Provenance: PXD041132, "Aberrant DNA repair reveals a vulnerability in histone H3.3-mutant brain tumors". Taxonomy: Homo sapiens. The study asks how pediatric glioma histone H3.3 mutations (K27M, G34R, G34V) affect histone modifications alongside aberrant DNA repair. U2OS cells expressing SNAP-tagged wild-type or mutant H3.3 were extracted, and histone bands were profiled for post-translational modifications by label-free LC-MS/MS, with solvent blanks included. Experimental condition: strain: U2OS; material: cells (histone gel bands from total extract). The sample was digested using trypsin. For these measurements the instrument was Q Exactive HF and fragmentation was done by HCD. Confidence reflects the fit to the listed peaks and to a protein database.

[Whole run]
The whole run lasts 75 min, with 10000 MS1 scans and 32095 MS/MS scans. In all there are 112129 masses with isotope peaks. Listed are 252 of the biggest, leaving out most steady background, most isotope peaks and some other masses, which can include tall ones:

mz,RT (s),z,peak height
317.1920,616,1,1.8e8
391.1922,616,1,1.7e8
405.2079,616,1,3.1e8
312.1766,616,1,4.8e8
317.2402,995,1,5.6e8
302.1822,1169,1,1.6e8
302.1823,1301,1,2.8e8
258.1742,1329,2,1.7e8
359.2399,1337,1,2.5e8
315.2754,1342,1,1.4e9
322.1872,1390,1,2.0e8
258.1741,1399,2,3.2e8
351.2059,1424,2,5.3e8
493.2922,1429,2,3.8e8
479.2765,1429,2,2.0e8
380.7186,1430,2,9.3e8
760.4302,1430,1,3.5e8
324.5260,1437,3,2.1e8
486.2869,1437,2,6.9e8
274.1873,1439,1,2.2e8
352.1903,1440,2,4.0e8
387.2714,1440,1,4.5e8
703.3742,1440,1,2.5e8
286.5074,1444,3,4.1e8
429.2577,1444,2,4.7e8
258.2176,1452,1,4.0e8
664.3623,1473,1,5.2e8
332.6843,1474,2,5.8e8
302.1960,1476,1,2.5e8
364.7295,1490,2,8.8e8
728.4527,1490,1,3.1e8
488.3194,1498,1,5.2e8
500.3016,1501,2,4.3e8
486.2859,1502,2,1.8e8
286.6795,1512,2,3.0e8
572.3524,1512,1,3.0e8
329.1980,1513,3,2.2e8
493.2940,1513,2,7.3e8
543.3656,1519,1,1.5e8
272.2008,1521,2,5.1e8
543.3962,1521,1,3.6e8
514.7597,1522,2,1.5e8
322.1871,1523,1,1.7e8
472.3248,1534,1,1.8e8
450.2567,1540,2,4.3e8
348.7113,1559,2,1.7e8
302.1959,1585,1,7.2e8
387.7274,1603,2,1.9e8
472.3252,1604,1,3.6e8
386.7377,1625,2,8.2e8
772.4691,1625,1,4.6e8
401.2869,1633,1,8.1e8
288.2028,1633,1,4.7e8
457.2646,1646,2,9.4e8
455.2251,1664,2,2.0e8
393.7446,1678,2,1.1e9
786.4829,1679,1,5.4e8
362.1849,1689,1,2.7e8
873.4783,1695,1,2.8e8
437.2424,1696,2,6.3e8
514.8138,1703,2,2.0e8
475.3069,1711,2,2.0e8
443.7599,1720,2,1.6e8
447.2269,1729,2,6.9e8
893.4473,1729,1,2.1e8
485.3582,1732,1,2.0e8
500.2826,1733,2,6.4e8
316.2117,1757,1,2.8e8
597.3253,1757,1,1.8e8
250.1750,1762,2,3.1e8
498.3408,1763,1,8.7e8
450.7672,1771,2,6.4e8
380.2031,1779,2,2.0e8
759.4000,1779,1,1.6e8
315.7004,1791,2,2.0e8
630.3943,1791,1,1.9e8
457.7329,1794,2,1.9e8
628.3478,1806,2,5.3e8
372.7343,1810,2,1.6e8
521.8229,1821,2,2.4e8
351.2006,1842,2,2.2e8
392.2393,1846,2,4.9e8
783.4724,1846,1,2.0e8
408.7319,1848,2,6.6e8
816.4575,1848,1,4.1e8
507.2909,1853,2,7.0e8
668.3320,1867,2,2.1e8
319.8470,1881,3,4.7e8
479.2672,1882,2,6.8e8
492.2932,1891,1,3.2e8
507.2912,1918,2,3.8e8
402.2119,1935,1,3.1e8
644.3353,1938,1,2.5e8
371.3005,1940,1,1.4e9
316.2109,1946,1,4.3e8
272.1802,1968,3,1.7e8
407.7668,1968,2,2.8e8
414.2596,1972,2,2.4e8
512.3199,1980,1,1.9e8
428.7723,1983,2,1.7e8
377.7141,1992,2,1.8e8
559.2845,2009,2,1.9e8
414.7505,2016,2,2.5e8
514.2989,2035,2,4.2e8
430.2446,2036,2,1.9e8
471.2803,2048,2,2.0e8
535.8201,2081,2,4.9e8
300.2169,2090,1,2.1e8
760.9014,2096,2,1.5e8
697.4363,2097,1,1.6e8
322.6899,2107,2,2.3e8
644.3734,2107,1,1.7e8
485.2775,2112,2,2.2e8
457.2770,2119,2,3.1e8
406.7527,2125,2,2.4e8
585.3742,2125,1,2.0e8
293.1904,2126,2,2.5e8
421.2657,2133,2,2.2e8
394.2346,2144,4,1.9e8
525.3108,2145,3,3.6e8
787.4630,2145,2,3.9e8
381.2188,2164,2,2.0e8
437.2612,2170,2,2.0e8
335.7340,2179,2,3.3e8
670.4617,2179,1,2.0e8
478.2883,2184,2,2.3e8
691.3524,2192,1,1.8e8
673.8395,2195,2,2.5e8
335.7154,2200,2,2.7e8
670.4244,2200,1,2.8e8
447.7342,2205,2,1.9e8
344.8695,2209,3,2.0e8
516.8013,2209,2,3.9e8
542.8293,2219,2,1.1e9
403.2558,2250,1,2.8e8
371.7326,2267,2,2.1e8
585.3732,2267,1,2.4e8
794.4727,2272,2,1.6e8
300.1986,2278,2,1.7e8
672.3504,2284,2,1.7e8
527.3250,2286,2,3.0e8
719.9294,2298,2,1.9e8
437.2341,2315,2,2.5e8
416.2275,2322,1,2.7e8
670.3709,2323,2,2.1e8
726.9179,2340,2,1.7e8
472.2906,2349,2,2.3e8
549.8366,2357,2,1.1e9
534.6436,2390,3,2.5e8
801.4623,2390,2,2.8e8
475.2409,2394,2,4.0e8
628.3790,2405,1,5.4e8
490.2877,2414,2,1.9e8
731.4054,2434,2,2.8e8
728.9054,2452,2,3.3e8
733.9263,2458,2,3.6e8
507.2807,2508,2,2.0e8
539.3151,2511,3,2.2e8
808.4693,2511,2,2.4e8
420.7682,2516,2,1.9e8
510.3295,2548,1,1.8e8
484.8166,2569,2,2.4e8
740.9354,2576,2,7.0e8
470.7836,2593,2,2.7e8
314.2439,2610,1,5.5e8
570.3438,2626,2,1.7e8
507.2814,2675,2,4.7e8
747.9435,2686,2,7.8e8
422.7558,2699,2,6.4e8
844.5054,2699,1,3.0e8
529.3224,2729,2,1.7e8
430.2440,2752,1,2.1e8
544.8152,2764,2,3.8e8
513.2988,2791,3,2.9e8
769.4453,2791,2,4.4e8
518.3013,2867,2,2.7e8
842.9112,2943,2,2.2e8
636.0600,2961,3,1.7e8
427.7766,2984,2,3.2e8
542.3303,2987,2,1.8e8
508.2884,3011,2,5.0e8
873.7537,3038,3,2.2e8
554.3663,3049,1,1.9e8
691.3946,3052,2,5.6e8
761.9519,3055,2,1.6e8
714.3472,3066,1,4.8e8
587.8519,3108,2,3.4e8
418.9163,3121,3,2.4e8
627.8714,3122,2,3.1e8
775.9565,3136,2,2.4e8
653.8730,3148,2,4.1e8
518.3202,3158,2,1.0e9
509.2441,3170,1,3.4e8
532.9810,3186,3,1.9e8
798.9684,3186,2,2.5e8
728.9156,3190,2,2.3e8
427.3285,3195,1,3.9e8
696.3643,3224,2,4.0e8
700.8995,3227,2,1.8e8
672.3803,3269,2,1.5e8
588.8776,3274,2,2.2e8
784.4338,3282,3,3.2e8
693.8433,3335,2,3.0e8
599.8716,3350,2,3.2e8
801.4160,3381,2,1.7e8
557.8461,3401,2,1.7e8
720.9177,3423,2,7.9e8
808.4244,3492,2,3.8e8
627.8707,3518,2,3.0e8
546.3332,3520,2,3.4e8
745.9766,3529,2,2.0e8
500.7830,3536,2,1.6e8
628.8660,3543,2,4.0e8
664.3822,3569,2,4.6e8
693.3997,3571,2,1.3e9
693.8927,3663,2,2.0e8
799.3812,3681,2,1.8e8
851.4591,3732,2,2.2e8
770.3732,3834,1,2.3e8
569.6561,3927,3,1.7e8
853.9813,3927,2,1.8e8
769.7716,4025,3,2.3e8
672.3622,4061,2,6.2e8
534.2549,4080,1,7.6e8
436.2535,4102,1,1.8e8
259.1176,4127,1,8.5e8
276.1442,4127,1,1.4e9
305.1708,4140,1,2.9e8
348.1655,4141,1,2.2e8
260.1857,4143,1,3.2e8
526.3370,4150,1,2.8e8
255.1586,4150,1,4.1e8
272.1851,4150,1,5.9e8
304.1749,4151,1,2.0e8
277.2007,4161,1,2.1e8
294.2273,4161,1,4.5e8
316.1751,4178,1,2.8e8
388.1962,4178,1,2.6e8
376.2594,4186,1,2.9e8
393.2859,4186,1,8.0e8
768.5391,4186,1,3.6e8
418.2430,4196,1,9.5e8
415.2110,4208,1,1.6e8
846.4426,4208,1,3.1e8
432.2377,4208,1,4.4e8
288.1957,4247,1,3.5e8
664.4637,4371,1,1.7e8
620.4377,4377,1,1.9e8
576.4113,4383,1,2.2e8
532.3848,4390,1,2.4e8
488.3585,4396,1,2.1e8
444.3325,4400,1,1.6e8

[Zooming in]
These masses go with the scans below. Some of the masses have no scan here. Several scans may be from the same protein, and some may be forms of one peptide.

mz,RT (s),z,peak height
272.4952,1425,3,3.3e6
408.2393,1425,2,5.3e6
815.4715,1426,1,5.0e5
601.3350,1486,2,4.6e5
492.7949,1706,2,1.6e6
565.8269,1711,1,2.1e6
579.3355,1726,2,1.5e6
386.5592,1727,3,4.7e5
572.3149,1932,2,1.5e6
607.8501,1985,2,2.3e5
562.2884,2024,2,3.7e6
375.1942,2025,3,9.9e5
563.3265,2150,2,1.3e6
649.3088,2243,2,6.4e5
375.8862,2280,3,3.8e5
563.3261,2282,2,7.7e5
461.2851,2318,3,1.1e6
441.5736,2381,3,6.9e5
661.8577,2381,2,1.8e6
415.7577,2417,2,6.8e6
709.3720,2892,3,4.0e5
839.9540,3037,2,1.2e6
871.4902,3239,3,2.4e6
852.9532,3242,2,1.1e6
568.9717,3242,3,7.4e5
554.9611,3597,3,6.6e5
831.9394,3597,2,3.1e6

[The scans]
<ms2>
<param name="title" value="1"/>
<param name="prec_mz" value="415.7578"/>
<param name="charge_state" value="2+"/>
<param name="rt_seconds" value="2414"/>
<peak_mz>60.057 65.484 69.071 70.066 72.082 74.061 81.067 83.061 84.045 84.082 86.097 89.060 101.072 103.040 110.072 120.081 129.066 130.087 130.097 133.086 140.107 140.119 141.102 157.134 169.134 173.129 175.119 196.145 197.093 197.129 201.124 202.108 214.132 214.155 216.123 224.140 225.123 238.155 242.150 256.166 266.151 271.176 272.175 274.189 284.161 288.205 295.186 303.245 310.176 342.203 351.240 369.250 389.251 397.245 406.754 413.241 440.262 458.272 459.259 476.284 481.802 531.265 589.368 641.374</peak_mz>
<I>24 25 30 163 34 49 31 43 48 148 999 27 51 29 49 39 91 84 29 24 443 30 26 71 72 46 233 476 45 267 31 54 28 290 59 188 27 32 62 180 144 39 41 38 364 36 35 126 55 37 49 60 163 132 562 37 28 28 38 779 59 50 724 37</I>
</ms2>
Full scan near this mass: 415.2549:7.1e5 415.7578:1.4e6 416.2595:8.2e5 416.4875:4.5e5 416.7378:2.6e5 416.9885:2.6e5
Top candidate: QIISTIR
Confidence in the match: firm
Other contenders: -
Interpreted peaks:
ion	m/z
imm(T)	74.061
imm(Q-17)	84.045
imm(L/I)	86.097
a1	101.072
int. IS-28	173.129
y1	175.119
int. IS	201.124
a2	214.155
b2-18	224.140
b2-17	225.123
b2	242.150
y2-17	271.176
y2	288.205
y5(2+)	295.186
y3	389.251
prec-18(2+)	406.754
y4-18	458.272
y4-17	459.259
y4	476.284
y5	589.368

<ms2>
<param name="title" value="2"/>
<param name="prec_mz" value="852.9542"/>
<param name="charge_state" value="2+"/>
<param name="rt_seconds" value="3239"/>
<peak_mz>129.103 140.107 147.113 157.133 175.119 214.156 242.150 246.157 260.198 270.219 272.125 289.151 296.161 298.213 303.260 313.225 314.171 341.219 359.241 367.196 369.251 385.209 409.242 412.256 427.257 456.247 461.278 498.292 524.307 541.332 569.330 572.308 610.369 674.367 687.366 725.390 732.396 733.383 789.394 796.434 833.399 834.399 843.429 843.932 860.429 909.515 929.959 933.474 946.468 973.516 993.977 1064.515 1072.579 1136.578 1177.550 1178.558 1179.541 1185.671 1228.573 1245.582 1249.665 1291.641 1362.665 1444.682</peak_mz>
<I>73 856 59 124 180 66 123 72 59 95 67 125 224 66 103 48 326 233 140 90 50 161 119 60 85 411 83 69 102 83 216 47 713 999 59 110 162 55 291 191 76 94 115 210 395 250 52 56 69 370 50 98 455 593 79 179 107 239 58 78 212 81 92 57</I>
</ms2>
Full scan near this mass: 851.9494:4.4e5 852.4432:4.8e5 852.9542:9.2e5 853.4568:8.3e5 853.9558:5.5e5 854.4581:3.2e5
Top candidate: AAEK[Propionyl]LYLADPM[Oxidation]K[Propionyl]AR
Confidence in the match: good
Other contenders: -
Interpreted peaks:
ion	m/z
y1	175.119
y2	246.157
b3	272.125
int. AEK[Propionyl]-18	367.196
int. AEK[Propionyl]	385.209
int. EK[Propionyl]L	427.257
b4	456.247
int. K[Propionyl]LY	461.278
int. AEK[Propionyl]L	498.292
a5	541.332
b5	569.330
y5-64	610.369
y5	674.367
b6	732.396
y6	789.394
y7-64	796.434
y7	860.429
y8-64	909.515
y8	973.516
y9-64	1072.579
y9	1136.578
y10-64	1185.671
y10	1249.665

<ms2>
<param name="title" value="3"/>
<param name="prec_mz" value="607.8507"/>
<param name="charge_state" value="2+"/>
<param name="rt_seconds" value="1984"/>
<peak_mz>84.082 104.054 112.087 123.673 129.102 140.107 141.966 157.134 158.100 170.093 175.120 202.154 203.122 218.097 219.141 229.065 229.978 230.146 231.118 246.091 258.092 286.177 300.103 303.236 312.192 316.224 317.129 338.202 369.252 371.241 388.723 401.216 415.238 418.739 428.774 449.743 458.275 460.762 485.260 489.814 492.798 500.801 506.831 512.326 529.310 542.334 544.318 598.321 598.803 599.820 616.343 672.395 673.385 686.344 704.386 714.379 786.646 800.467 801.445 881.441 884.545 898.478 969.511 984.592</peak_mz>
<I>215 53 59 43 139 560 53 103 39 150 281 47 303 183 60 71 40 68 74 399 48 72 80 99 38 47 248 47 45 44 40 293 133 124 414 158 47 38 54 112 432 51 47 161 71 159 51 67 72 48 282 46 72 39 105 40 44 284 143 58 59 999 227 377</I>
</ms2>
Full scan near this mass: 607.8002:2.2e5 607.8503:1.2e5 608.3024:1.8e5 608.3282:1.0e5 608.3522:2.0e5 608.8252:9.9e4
Top candidate: MVK[Propionyl]K[Propionyl]SKPER
Confidence in the match: good
Other contenders: -
Interpreted peaks:
ion	m/z
imm(K-17)	84.082
imm(M)	104.054
imm(R-17)	112.087
y1	175.120
a2	203.122
b2	231.118
y3	401.216
b3	415.238
y7(2+)	492.798
y4	529.310
y8(2+)	542.334
y5	616.343
y6	800.467
y7	984.592

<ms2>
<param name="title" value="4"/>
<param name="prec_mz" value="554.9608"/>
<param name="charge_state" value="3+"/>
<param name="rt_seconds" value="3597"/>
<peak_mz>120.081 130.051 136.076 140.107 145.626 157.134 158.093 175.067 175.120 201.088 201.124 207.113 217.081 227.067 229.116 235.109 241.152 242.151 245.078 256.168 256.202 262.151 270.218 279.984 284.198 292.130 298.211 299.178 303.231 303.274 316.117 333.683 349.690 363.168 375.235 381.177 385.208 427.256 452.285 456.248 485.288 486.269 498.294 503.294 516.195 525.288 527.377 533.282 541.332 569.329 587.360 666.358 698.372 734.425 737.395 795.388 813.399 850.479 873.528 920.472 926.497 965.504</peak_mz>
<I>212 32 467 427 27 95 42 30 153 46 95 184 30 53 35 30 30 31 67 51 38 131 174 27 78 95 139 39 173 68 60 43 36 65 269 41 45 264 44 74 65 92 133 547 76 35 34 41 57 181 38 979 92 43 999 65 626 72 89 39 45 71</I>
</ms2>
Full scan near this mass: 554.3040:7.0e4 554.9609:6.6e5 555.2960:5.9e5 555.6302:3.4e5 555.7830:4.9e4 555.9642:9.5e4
Top candidate: K[Propionyl]LEAAEDIAYQLSR
Confidence in the match: fair
Other contenders: [Propionyl]-KLEAAEDIAYQLSR, speculative
These differ only in where the modification sits.
Interpreted peaks, assuming the first:
ion	m/z
imm(Y)	136.076
a1	157.134
y1-17	158.093
y1	175.120
int. EA	201.088
int. LS	201.124
int. AY-28	207.113
int. ED-28	217.081
int. ED-18	227.067
int. DI	229.116
int. AY	235.109
int. QL	242.151
int. ED	245.078
y2	262.151
a2	270.218
int. YQ	292.130
b2	298.211
y5(2+)	333.683
b6(2+)	349.690
int. AYQ	363.168
y3	375.235
int. LEAA	385.208
b3	427.256
y4-18	485.288
y4-17	486.269
b4	498.294
y4	503.294
a5	541.332
b5	569.329
y5	666.358
b6	698.372
y6	737.395
b7-18	795.388
b7	813.399
y7	850.479
y8	965.504

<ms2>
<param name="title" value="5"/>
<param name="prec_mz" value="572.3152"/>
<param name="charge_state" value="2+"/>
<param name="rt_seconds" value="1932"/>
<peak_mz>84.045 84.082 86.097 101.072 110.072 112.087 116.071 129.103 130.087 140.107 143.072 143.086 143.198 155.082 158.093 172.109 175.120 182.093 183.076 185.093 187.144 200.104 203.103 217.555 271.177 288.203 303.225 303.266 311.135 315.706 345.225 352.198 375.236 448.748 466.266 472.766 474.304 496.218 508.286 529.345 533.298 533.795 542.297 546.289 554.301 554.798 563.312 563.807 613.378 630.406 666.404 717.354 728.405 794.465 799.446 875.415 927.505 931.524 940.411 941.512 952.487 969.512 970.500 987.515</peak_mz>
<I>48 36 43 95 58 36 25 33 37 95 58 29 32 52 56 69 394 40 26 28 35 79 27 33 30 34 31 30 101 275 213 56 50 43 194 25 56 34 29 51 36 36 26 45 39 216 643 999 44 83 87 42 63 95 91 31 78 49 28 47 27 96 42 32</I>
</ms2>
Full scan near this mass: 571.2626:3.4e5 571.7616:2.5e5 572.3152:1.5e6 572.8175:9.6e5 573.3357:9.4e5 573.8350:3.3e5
Top candidate: QAQADRVSLR
Confidence in the match: firm
Other contenders: -
Interpreted peaks:
ion	m/z
imm(Q-17)	84.045
imm(L/I)	86.097
a1	101.072
imm(R-17)	112.087
y1-17	158.093
a2	172.109
y1	175.120
b2-18	182.093
b2-17	183.076
b2	200.104
y2-17	271.177
y2	288.203
b3-17	311.135
y5(2+)	315.706
y3	375.236
y8(2+)	472.766
y4	474.304
b5-18	496.218
y9(2+)	508.286
prec-18(2+)	563.312
prec-17(2+)	563.807
y5-17	613.378
y5	630.406
y6-17	728.405
y7-17	799.446
y8-17	927.505
a9	941.512
b9-17	952.487
b9	969.512

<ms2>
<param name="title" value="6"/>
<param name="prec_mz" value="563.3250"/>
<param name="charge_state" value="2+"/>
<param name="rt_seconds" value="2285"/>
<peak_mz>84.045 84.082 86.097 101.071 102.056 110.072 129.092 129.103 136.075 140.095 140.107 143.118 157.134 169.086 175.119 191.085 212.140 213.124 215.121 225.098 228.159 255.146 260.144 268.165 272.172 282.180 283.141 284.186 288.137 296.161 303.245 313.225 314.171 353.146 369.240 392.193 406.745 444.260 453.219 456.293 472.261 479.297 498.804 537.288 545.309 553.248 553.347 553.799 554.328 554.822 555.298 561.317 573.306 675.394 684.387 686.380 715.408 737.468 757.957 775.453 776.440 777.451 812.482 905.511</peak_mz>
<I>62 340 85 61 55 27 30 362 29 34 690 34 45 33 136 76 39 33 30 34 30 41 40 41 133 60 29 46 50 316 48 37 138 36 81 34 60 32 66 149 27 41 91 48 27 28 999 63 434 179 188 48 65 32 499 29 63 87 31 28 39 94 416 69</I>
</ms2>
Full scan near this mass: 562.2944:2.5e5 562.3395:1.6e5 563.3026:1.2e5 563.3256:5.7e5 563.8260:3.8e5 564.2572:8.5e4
Top candidate: EK[Propionyl]KMPK[Propionyl]PR
Confidence in the match: good
Other contenders: -
Interpreted peaks:
ion	m/z
imm(E-18)	84.045
imm(K-17)	84.082
a1	102.056
y1	175.119
y2-17	255.146
int. KM	260.144
y2	272.172
int. PK[Propionyl]	282.180
b2-18	296.161
int. K[Propionyl]K	313.225
b2	314.171
y6(2+)	406.745
y3	456.293
y7(2+)	498.804
a4	545.309
y4	553.347
b4-18	555.298
b4	573.306
y5	684.387
y6	812.482

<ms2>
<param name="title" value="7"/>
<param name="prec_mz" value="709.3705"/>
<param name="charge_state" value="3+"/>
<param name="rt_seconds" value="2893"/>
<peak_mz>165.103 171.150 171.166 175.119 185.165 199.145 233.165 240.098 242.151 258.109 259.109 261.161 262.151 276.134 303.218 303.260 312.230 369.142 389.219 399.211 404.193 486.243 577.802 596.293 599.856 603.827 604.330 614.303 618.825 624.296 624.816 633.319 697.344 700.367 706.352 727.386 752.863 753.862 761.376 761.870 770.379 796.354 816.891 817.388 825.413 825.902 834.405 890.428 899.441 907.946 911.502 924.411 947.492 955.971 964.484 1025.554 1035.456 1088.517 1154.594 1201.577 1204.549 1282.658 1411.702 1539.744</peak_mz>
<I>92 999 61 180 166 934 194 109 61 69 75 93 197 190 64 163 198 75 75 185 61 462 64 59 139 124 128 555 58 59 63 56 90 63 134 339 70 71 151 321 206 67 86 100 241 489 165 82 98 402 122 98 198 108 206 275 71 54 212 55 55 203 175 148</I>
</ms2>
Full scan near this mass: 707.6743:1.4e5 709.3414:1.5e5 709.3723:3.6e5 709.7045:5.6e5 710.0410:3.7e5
Top candidate: VVIFQQEQENK[Propionyl]IQSHSR
Confidence in the match: good
Other contenders: -
Interpreted peaks:
ion	m/z
a2	171.150
y1	175.119
b2	199.145
int. IF-28	233.165
int. QE-18	240.098
int. IQ	242.151
int. QE	258.109
int. IF	261.161
y2	262.151
int. FQ	276.134
b3	312.230
int. IFQ	389.219
y3	399.211
int. FQQ	404.193
y4	486.243
y9(2+)	577.802
y5-18	596.293
y5	614.303
y10-17(2+)	633.319
y11-18(2+)	697.344
b11(2+)	700.367
y11(2+)	706.352
y6	727.386
y12-18(2+)	761.376
y12-17(2+)	761.870
y12(2+)	770.379
y13-18(2+)	825.413
y13-17(2+)	825.902
y13(2+)	834.405
y14-17(2+)	899.441
y14(2+)	907.946
y7	911.502
y15-17(2+)	955.971
y15(2+)	964.484
y8	1025.554
y9	1154.594
y10	1282.658
y11	1411.702
y12	1539.744

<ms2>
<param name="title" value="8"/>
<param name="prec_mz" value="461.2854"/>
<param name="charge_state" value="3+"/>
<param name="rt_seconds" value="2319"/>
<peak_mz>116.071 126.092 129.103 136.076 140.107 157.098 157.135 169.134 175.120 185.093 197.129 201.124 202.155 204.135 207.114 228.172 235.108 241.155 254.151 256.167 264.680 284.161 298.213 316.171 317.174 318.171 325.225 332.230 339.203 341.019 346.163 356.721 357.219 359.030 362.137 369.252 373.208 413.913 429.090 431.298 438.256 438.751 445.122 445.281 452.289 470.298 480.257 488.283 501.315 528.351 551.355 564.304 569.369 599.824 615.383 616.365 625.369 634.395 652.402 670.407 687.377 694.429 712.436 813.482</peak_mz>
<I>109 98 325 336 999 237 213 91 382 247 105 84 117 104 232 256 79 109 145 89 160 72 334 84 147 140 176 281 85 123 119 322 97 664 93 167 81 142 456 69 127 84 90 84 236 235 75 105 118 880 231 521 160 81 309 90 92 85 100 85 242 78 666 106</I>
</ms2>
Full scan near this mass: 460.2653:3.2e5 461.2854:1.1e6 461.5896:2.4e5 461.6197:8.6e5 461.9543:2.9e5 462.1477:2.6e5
Top candidate: LK[Propionyl]ATVTPSPVKGK
Confidence in the match: tentative
Other contenders: -
Interpreted peaks:
ion	m/z
y1-18	129.103
y2	204.135
y5-17(2+)	256.167
y5(2+)	264.680
int. SPV	284.161
b2	298.213
int. PVK	325.225
y3	332.230
y7(2+)	356.721
b3	369.252
int. ATVT	373.208
y4	431.298
b4-18	452.289
b4	470.298
y5	528.351
b5-18	551.355
b5	569.369
y6	615.383
b6-18	652.402
y7-18	694.429
y7	712.436
y8	813.482

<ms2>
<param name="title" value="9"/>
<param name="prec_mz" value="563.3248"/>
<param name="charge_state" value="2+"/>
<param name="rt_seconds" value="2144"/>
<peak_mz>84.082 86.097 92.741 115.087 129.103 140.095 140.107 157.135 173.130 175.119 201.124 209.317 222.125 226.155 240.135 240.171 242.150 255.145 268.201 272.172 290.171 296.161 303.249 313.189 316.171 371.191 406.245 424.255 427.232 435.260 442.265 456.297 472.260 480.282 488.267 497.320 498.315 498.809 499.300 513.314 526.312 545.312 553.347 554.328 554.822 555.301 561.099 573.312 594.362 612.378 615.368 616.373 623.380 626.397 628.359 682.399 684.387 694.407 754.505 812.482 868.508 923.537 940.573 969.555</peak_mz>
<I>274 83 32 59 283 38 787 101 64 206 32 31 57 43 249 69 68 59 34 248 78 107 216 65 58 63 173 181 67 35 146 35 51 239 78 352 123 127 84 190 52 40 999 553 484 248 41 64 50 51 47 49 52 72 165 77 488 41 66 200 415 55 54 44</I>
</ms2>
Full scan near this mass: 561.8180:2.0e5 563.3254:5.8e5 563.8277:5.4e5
The same precursor as scan 6, but 2 min earlier. A modification may sit on another residue here, which would move the fragments between the two sites. Recurring here: that scan's b4, y1, y2, y3, y4, y5 and y7(2+).
Top candidate: EKK[Propionyl]MPK[Propionyl]PR
Confidence in the match: good
Other contenders: EK[Propionyl]KMPK[Propionyl]PR, speculative
These differ only in where the modification sits.
Interpreted peaks, assuming the first:
ion	m/z
imm(K-17)	84.082
y1	175.119
b2-18	240.135
y2-17	255.145
y2	272.172
int. K[Propionyl]M	316.171
b3-18	424.255
b3	442.265
y3	456.297
y7(2+)	498.809
a4	545.312
y4	553.347
prec-18(2+)	554.328
prec-17(2+)	554.822
b4-18	555.301
b4	573.312
y5	684.387
y6	868.508

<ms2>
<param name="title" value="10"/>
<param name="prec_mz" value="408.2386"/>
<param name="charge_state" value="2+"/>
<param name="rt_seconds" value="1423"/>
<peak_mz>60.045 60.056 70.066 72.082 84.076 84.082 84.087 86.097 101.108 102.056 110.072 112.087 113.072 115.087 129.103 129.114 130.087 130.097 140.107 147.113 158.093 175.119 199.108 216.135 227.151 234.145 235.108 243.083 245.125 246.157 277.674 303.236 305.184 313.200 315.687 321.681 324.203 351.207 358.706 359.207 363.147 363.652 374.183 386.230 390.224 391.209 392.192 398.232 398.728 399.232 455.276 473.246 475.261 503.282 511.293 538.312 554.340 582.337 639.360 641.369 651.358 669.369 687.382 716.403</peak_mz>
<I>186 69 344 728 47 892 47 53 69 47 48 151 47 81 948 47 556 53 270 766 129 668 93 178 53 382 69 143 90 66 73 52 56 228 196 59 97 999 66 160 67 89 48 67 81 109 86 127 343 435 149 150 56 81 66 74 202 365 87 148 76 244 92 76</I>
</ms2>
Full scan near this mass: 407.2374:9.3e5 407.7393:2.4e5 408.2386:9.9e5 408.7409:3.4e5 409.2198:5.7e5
Top candidate: VGRPTASK
Confidence in the match: good
Other contenders: -
Interpreted peaks:
ion	m/z
imm(S)	60.045
imm(P)	70.066
imm(V)	72.082
imm(K-17)	84.082
imm(K)	101.108
imm(R-17)	112.087
a2	129.103
imm(R)	129.114
y1-17	130.087
y1	147.113
int. PT	199.108
y2-18	216.135
y2	234.145
y3	305.184
b3	313.200
y6-17(2+)	321.681
y7(2+)	358.706
prec-18(2+)	399.232
y5	503.282
b5	511.293
a6	554.340
b6	582.337
y6-18	641.369
b7-18	651.358
b7	669.369
y7	716.403

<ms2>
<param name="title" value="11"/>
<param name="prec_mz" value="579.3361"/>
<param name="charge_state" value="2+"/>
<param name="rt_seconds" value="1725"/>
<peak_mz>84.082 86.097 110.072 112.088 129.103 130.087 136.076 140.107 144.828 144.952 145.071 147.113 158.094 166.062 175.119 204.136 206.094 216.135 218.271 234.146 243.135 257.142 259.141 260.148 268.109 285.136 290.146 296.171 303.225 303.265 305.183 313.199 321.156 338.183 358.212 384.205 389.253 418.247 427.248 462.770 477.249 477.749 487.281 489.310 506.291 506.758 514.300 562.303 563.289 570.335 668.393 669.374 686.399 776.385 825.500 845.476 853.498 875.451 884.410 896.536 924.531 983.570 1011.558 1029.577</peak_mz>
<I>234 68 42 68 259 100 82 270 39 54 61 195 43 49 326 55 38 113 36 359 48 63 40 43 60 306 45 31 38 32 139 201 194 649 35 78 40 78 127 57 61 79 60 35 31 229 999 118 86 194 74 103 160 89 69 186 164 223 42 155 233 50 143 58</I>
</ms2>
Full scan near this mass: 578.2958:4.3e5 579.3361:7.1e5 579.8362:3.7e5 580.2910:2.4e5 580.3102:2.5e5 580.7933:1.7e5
Against scan 10, this peptide measures about 342.19 Da heavier. The peaks in common include that scan's b3, b7, y1, y2 and y3. Shifted by that mass: scan 10's b5 to 853.498 (b8 here), b6 to 924.531 (b9 here), y5 to 845.476 (y8 here).
Top candidate: VGRPTASK[Propionyl]ASK
Confidence in the match: good
Other contenders: -
Interpreted peaks:
ion	m/z
imm(K-17)	84.082
imm(R-17)	112.088
a2	129.103
y1-17	130.087
y1	147.113
y2-18	216.135
y2	234.146
b3-17	296.171
y3	305.183
b3	313.199
b8-18(2+)	418.247
b8(2+)	427.248
b9(2+)	462.770
y4	489.310
b10(2+)	506.291
prec-18(2+)	570.335
b7	669.374
a8	825.500
y8	845.476
b8	853.498
a9	896.536
b9	924.531
y9-18	983.570
b10	1011.558

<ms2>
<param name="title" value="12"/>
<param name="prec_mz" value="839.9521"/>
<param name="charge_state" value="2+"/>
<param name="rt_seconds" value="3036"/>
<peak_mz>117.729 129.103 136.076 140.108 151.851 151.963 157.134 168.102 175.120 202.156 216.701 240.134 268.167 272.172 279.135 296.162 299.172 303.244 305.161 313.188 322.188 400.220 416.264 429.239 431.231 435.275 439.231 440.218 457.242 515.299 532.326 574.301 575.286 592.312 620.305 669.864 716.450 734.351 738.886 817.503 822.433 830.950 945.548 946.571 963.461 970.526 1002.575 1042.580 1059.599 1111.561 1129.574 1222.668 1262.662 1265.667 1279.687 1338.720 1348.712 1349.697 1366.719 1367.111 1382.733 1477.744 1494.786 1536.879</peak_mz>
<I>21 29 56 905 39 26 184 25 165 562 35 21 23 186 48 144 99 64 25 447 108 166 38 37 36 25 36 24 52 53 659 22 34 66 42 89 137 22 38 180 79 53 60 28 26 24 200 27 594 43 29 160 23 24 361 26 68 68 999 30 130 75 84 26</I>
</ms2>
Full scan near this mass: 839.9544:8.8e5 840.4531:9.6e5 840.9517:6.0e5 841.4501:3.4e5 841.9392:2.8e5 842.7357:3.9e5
Top candidate: K[Propionyl]QSGYGGQTK[Propionyl]PIFR
Confidence in the match: good
Other contenders: -
Interpreted peaks:
ion	m/z
imm(Y)	136.076
a1	157.134
y1	175.120
b2-17	296.162
y2-17	305.161
b2	313.188
y2	322.188
b3	400.220
y3	435.275
b4-18	439.231
b4-17	440.218
b4	457.242
y4-17	515.299
y4	532.326
b10(2+)	574.301
a5	592.312
b5	620.305
y5	716.450
b7	734.351
y13-18(2+)	738.886
y6	817.503
prec-18(2+)	830.950
y7	945.548
b9	963.461
y8	1002.575
y9-17	1042.580
y9	1059.599
b10-18	1129.574
y10	1222.668
y11-17	1262.662
y11	1279.687
y12-18	1348.712
y12-17	1349.697
y12	1366.719
y13-17	1477.744
y13	1494.786

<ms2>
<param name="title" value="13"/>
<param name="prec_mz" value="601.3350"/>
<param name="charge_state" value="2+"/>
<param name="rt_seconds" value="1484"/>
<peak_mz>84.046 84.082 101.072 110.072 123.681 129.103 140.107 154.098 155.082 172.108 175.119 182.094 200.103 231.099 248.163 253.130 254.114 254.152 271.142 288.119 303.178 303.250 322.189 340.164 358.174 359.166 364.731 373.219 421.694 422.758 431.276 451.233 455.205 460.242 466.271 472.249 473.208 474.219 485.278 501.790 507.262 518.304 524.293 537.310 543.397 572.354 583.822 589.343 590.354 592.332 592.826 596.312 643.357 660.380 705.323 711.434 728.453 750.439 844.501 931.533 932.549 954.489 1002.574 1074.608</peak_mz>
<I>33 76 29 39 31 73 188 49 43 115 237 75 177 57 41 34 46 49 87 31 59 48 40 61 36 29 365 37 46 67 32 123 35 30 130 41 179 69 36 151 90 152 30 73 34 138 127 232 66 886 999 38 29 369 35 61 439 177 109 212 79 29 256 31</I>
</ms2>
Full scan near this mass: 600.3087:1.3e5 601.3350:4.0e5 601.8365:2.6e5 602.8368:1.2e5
Top candidate: QAASK[Propionyl]AASKQR
Confidence in the match: good
Other contenders: -
Interpreted peaks:
ion	m/z
imm(Q-17)	84.046
imm(K-17)	84.082
a1	101.072
a2	172.108
y1	175.119
b2-18	182.094
b2	200.103
b3-18	253.130
b3-17	254.114
b3	271.142
y2	303.178
b4-18	340.164
b4	358.174
y7(2+)	422.758
y3	431.276
y8(2+)	466.271
y9(2+)	501.790
y4	518.304
y10(2+)	537.310
y5	589.343
prec-18(2+)	592.332
prec-17(2+)	592.826
b6-17	596.312
y6-17	643.357
y6	660.380
y7	844.501
y8	931.533
y9	1002.574

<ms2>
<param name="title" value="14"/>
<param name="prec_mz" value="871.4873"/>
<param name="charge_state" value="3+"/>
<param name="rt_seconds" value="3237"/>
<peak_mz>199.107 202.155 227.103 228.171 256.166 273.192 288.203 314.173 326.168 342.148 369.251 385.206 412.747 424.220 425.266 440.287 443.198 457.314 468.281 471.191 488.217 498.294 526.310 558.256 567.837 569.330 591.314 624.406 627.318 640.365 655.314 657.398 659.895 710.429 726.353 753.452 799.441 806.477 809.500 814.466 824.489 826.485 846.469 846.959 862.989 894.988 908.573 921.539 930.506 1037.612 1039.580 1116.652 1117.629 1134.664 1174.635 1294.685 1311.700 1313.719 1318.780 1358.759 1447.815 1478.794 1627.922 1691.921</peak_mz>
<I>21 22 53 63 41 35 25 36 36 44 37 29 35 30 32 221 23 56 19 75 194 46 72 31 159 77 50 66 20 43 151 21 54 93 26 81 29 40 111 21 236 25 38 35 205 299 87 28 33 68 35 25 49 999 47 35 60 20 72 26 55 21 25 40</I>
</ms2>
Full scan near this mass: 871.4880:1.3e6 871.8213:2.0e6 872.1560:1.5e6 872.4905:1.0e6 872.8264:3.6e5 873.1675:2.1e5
Top candidate: unassigned

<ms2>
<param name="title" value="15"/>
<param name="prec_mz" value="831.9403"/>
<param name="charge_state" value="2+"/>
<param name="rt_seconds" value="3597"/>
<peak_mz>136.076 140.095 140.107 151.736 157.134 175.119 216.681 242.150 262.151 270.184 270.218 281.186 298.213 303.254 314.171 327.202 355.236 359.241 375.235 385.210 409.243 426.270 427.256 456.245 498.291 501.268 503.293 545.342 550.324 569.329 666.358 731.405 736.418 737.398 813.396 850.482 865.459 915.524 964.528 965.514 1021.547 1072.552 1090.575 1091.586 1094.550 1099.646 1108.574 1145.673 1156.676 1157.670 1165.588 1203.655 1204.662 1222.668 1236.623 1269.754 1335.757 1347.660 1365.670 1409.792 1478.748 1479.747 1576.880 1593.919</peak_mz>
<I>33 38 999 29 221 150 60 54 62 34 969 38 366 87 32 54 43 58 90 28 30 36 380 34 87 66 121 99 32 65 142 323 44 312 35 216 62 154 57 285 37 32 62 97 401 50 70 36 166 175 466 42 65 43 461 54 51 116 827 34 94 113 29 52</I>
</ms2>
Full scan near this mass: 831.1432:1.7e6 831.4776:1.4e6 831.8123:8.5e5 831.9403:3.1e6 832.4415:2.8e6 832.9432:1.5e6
Top candidate: K[Propionyl]LEAAEDIAYQLSR
Confidence in the match: good
Other contenders: -
Interpreted peaks:
ion	m/z
imm(Y)	136.076
a1	157.134
y1	175.119
int. QL	242.150
y2	262.151
a2	270.218
b2-17	281.186
b2	298.213
int. LEA	314.171
y3	375.235
int. LEAA	385.210
b3-18	409.243
b3	427.256
b4	498.291
y4	503.293
b5	569.329
y5	666.358
y6	737.398
b7	813.396
y7	850.482
y8	965.514
y9	1094.550
y10	1165.588
y11	1236.623
y12-18	1347.660
y12	1365.670
y13	1478.748
y13 M+1	1479.747

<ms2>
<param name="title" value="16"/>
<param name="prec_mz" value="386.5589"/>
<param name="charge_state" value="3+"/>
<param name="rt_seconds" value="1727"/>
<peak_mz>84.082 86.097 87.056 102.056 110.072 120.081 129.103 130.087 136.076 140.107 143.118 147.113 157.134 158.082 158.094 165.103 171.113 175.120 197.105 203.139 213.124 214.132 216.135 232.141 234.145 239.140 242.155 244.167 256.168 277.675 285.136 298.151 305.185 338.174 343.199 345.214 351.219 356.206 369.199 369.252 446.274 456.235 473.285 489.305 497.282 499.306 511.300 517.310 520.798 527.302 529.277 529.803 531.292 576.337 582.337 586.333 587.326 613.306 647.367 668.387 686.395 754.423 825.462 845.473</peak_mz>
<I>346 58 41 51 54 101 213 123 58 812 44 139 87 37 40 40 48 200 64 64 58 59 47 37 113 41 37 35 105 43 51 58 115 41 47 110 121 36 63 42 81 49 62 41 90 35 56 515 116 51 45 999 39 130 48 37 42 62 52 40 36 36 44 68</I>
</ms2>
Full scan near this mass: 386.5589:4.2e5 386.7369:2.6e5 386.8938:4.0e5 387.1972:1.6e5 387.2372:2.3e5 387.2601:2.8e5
The same neutral mass as scan 11, in a different charge state and at about the same time. Shared peaks include that scan's y1, y2, y3, y4 and y8.
Top candidate: VGRPTASK[Propionyl]ASK
Confidence in the match: good
Other contenders: -
Interpreted peaks:
ion	m/z
imm(K-17)	84.082
a2	129.103
y1-17	130.087
y1	147.113
y2-18	216.135
y2	234.145
y3	305.185
int. ASK[Propionyl]	343.199
y4	489.305
b10-18(2+)	497.282
b5	511.300
y10-18(2+)	520.798
y10(2+)	529.803
y5	576.337
b6	582.337
y8	845.473

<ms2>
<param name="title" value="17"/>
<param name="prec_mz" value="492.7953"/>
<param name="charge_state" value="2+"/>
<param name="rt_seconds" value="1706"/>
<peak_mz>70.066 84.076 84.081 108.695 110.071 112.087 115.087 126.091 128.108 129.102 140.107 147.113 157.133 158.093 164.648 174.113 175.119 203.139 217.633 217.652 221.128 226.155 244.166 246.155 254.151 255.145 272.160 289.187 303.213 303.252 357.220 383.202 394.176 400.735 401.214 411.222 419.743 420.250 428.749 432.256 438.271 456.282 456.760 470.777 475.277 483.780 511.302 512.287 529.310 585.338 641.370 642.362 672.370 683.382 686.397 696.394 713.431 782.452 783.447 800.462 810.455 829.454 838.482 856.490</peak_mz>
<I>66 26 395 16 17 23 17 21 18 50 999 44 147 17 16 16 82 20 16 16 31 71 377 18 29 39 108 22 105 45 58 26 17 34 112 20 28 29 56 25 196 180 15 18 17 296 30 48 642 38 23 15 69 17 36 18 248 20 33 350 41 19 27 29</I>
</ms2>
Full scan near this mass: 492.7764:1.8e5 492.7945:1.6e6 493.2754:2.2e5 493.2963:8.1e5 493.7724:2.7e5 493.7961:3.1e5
Top candidate: K[Propionyl]SK[Propionyl]PERK
Confidence in the match: tentative
Other contenders: [Propionyl]-KSK[Propionyl]PERK, speculative
These differ only in where the modification sits.
Interpreted peaks, assuming the first:
ion	m/z
imm(P)	70.066
imm(K-17)	84.081
imm(R-17)	112.087
y1-18	129.102
y1	147.113
a1	157.133
a2	244.166
b2-18	254.151
b2	272.160
y2	303.213
y5(2+)	357.220
int. PER	383.202
y6(2+)	400.735
int. K[Propionyl]PE	411.222
b6(2+)	419.743
y3	432.256
b3-18	438.271
b3	456.282
y4-18	511.302
y4-17	512.287
y4	529.310
y5	713.431
y6-18	782.452
y6	800.462
b6	838.482

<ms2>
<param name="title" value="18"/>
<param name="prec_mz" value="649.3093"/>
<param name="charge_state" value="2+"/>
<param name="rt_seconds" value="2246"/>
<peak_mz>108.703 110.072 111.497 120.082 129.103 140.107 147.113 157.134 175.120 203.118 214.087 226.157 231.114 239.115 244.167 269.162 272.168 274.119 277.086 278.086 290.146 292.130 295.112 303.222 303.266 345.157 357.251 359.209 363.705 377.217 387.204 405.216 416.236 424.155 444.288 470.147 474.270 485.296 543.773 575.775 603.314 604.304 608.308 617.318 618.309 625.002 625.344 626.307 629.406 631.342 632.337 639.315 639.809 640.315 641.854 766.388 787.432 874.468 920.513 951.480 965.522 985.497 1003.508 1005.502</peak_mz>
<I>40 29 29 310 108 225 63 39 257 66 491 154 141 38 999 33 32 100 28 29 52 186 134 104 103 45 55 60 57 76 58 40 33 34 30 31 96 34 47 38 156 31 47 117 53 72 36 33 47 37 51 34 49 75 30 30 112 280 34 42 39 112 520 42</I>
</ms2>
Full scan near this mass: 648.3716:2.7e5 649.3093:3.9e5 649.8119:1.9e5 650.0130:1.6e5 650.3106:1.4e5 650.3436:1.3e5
Top candidate: FM[Oxidation]ESK[Propionyl]EK[Propionyl]DR
Confidence in the match: good
Other contenders: -
Interpreted peaks:
ion	m/z
imm(F)	120.082
y1	175.120
b2-64	231.114
y2	290.146
b2	295.112
b3	424.155
y3	474.270
y8-64(2+)	543.773
y8(2+)	575.775
y4	603.314
y5	787.432
y6	874.468
y7-18	985.497
y7	1003.508

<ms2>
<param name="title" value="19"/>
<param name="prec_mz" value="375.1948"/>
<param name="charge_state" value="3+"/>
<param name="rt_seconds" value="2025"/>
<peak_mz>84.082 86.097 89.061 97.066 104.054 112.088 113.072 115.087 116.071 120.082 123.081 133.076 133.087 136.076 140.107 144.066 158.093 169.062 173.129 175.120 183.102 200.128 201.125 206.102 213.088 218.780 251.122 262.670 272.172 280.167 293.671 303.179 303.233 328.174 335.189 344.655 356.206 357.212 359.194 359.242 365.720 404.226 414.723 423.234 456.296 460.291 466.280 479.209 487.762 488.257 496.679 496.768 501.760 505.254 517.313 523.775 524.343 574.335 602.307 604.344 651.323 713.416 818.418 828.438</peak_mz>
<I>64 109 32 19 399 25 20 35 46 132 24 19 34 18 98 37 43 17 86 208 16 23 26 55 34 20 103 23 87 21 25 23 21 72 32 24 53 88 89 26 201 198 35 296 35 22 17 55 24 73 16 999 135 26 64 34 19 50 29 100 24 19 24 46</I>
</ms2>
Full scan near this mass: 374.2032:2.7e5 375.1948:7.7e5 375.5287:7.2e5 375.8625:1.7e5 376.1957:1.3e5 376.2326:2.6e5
Top candidate: MFDRNTK[Propionyl]R
Confidence in the match: good
Other contenders: -
Interpreted peaks:
ion	m/z
imm(M)	104.054
imm(R-17)	112.088
imm(F)	120.082
y1-17	158.093
y1	175.120
a2	251.122
y5-17(2+)	357.212
y2	359.242
y5(2+)	365.720
y6-17(2+)	414.723
y6(2+)	423.234
y3	460.291
y7-18(2+)	487.762
y7-17(2+)	488.257
y7(2+)	496.768
y4	574.335
y5-17	713.416
y6-17	828.438

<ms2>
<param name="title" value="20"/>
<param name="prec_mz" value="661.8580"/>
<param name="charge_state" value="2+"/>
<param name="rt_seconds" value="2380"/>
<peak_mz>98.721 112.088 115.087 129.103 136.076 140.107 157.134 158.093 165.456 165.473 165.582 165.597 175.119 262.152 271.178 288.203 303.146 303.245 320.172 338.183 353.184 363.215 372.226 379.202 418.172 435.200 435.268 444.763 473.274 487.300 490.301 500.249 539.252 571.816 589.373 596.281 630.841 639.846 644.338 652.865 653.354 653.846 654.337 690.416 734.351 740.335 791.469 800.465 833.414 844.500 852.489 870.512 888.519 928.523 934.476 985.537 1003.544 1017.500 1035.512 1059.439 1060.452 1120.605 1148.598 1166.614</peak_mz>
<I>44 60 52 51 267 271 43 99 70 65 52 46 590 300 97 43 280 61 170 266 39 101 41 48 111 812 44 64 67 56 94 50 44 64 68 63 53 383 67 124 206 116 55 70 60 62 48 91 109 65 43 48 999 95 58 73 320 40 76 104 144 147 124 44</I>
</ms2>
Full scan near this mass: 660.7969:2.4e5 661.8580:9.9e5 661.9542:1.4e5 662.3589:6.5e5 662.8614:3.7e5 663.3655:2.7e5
Top candidate: YRDPTTVTTLR
Confidence in the match: firm
Other contenders: -
Interpreted peaks:
ion	m/z
imm(R-17)	112.088
imm(Y)	136.076
y1-17	158.093
y1	175.119
y2-17	271.178
y2	288.203
b2-17	303.146
b2	320.172
y3-17	372.226
b3-17	418.172
b3	435.200
y8(2+)	444.763
y4-17	473.274
y4	490.301
y10-17(2+)	571.816
y5	589.373
y6	690.416
b6	734.351
y7	791.469
b7	833.414
y8-18	870.512
y8	888.519
b8	934.476
y9-18	985.537
y9	1003.544
b9-18	1017.500
b9	1035.512
a10	1120.605
b10	1148.598

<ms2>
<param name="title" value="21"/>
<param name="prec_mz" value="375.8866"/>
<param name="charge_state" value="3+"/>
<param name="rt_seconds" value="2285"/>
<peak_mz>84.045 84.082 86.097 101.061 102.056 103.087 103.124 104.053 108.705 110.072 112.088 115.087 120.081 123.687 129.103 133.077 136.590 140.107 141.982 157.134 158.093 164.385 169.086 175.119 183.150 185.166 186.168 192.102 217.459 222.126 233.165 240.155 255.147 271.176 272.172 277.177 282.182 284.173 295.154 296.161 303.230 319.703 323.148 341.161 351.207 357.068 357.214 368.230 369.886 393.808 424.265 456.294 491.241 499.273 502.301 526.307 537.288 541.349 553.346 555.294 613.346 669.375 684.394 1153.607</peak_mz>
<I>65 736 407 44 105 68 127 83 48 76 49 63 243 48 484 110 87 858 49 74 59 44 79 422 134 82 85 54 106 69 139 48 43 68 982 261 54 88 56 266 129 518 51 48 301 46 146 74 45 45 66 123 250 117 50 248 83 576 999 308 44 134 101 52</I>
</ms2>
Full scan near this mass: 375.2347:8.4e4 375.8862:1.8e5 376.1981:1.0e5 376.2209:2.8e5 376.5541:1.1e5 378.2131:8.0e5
The same neutral mass as scan 6, at another charge and at about the same time. Recurring here: scan 6's y1, y2, y3, y4 and y5.
Top candidate: EK[Propionyl]KMPK[Propionyl]PR
Confidence in the match: fair
Other contenders: EKK[Propionyl]MPK[Propionyl]PR, speculative
These differ only in where the modification sits.
Interpreted peaks, assuming the first:
ion	m/z
imm(E-18)	84.045
imm(K-17)	84.082
a1	102.056
imm(M)	104.053
imm(R-17)	112.088
y2(2+)	136.590
y1-17	158.093
y1	175.119
y2-17	255.147
y2	272.172
y4(2+)	277.177
b2-18	296.161
prec-18(3+)	369.886
y3	456.294
y4	553.346
b4-18	555.294
y5	684.394

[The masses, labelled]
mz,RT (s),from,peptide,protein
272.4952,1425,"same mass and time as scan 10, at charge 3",VGRPTASK,NUCKS1
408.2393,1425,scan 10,VGRPTASK,NUCKS1
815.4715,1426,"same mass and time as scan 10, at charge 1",VGRPTASK,NUCKS1
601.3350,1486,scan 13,QAASK[Propionyl]AASKQR,NUCKS1
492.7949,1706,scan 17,K[Propionyl]SK[Propionyl]PERK (site uncertain),NUCKS1
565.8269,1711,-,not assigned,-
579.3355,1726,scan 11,VGRPTASK[Propionyl]ASK,NUCKS1
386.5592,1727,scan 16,VGRPTASK[Propionyl]ASK,NUCKS1
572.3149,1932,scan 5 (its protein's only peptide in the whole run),QAQADRVSLR,HLA-C (rests on one peptide)
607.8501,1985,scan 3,MVK[Propionyl]K[Propionyl]SKPER,NUCKS1
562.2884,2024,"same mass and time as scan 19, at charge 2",MFDRNTK[Propionyl]R,PPP2R2A (or a close relative)
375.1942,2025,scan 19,MFDRNTK[Propionyl]R,PPP2R2A (or a close relative)
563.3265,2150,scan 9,EKK[Propionyl]MPK[Propionyl]PR (site uncertain),NUCKS1
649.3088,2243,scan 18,FM[Oxidation]ESK[Propionyl]EK[Propionyl]DR,FDFT1
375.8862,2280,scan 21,EK[Propionyl]KMPK[Propionyl]PR (site uncertain),NUCKS1
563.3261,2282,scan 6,EK[Propionyl]KMPK[Propionyl]PR,NUCKS1
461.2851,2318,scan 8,LK[Propionyl]ATVTPSPVKGK (uncertain),"NUCKS1, if the peptide is right"
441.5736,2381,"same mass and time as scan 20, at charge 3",YRDPTTVTTLR,PPP2R2A
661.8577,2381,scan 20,YRDPTTVTTLR,PPP2R2A
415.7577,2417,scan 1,QIISTIR,FDFT1
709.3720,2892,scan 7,VVIFQQEQENK[Propionyl]IQSHSR,PPP2R2A
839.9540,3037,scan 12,K[Propionyl]QSGYGGQTK[Propionyl]PIFR,RPL36AL (or a close relative)
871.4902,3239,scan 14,not assigned,-
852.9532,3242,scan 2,AAEK[Propionyl]LYLADPM[Oxidation]K[Propionyl]AR,SRP9
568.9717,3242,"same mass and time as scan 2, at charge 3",AAEK[Propionyl]LYLADPM[Oxidation]K[Propionyl]AR,SRP9
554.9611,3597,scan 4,K[Propionyl]LEAAEDIAYQLSR (site uncertain),PHB1
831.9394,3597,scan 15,K[Propionyl]LEAAEDIAYQLSR,PHB1

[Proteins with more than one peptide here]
- Scans 1 and 18: 2 peptides of Squalene synthase (FDFT1, P37268). These scans cover residues 111-119 and 361-367 of its 417 residues.
- Scans 3, 6, 9, 10, 11, 13, 16, 17 and 21: 6 peptides of Nuclear ubiquitous casein and cyclin-dependent kinase substrate 1 (NUCKS1, Q9H1E3). These scans cover residues 94-104, 156-173 and 189-199 of its 243 residues. Scan 8 may belong here too.
- Scans 7, 19 and 20: 3 peptides of Serine/threonine-protein phosphatase 2A 55 kDa regulatory subunit B alpha isoform (PPP2R2A, P63151). These scans cover residues 52-68, 143-153 and 368-375 of its 447 residues. 1 of the peptides could also come from a close relative.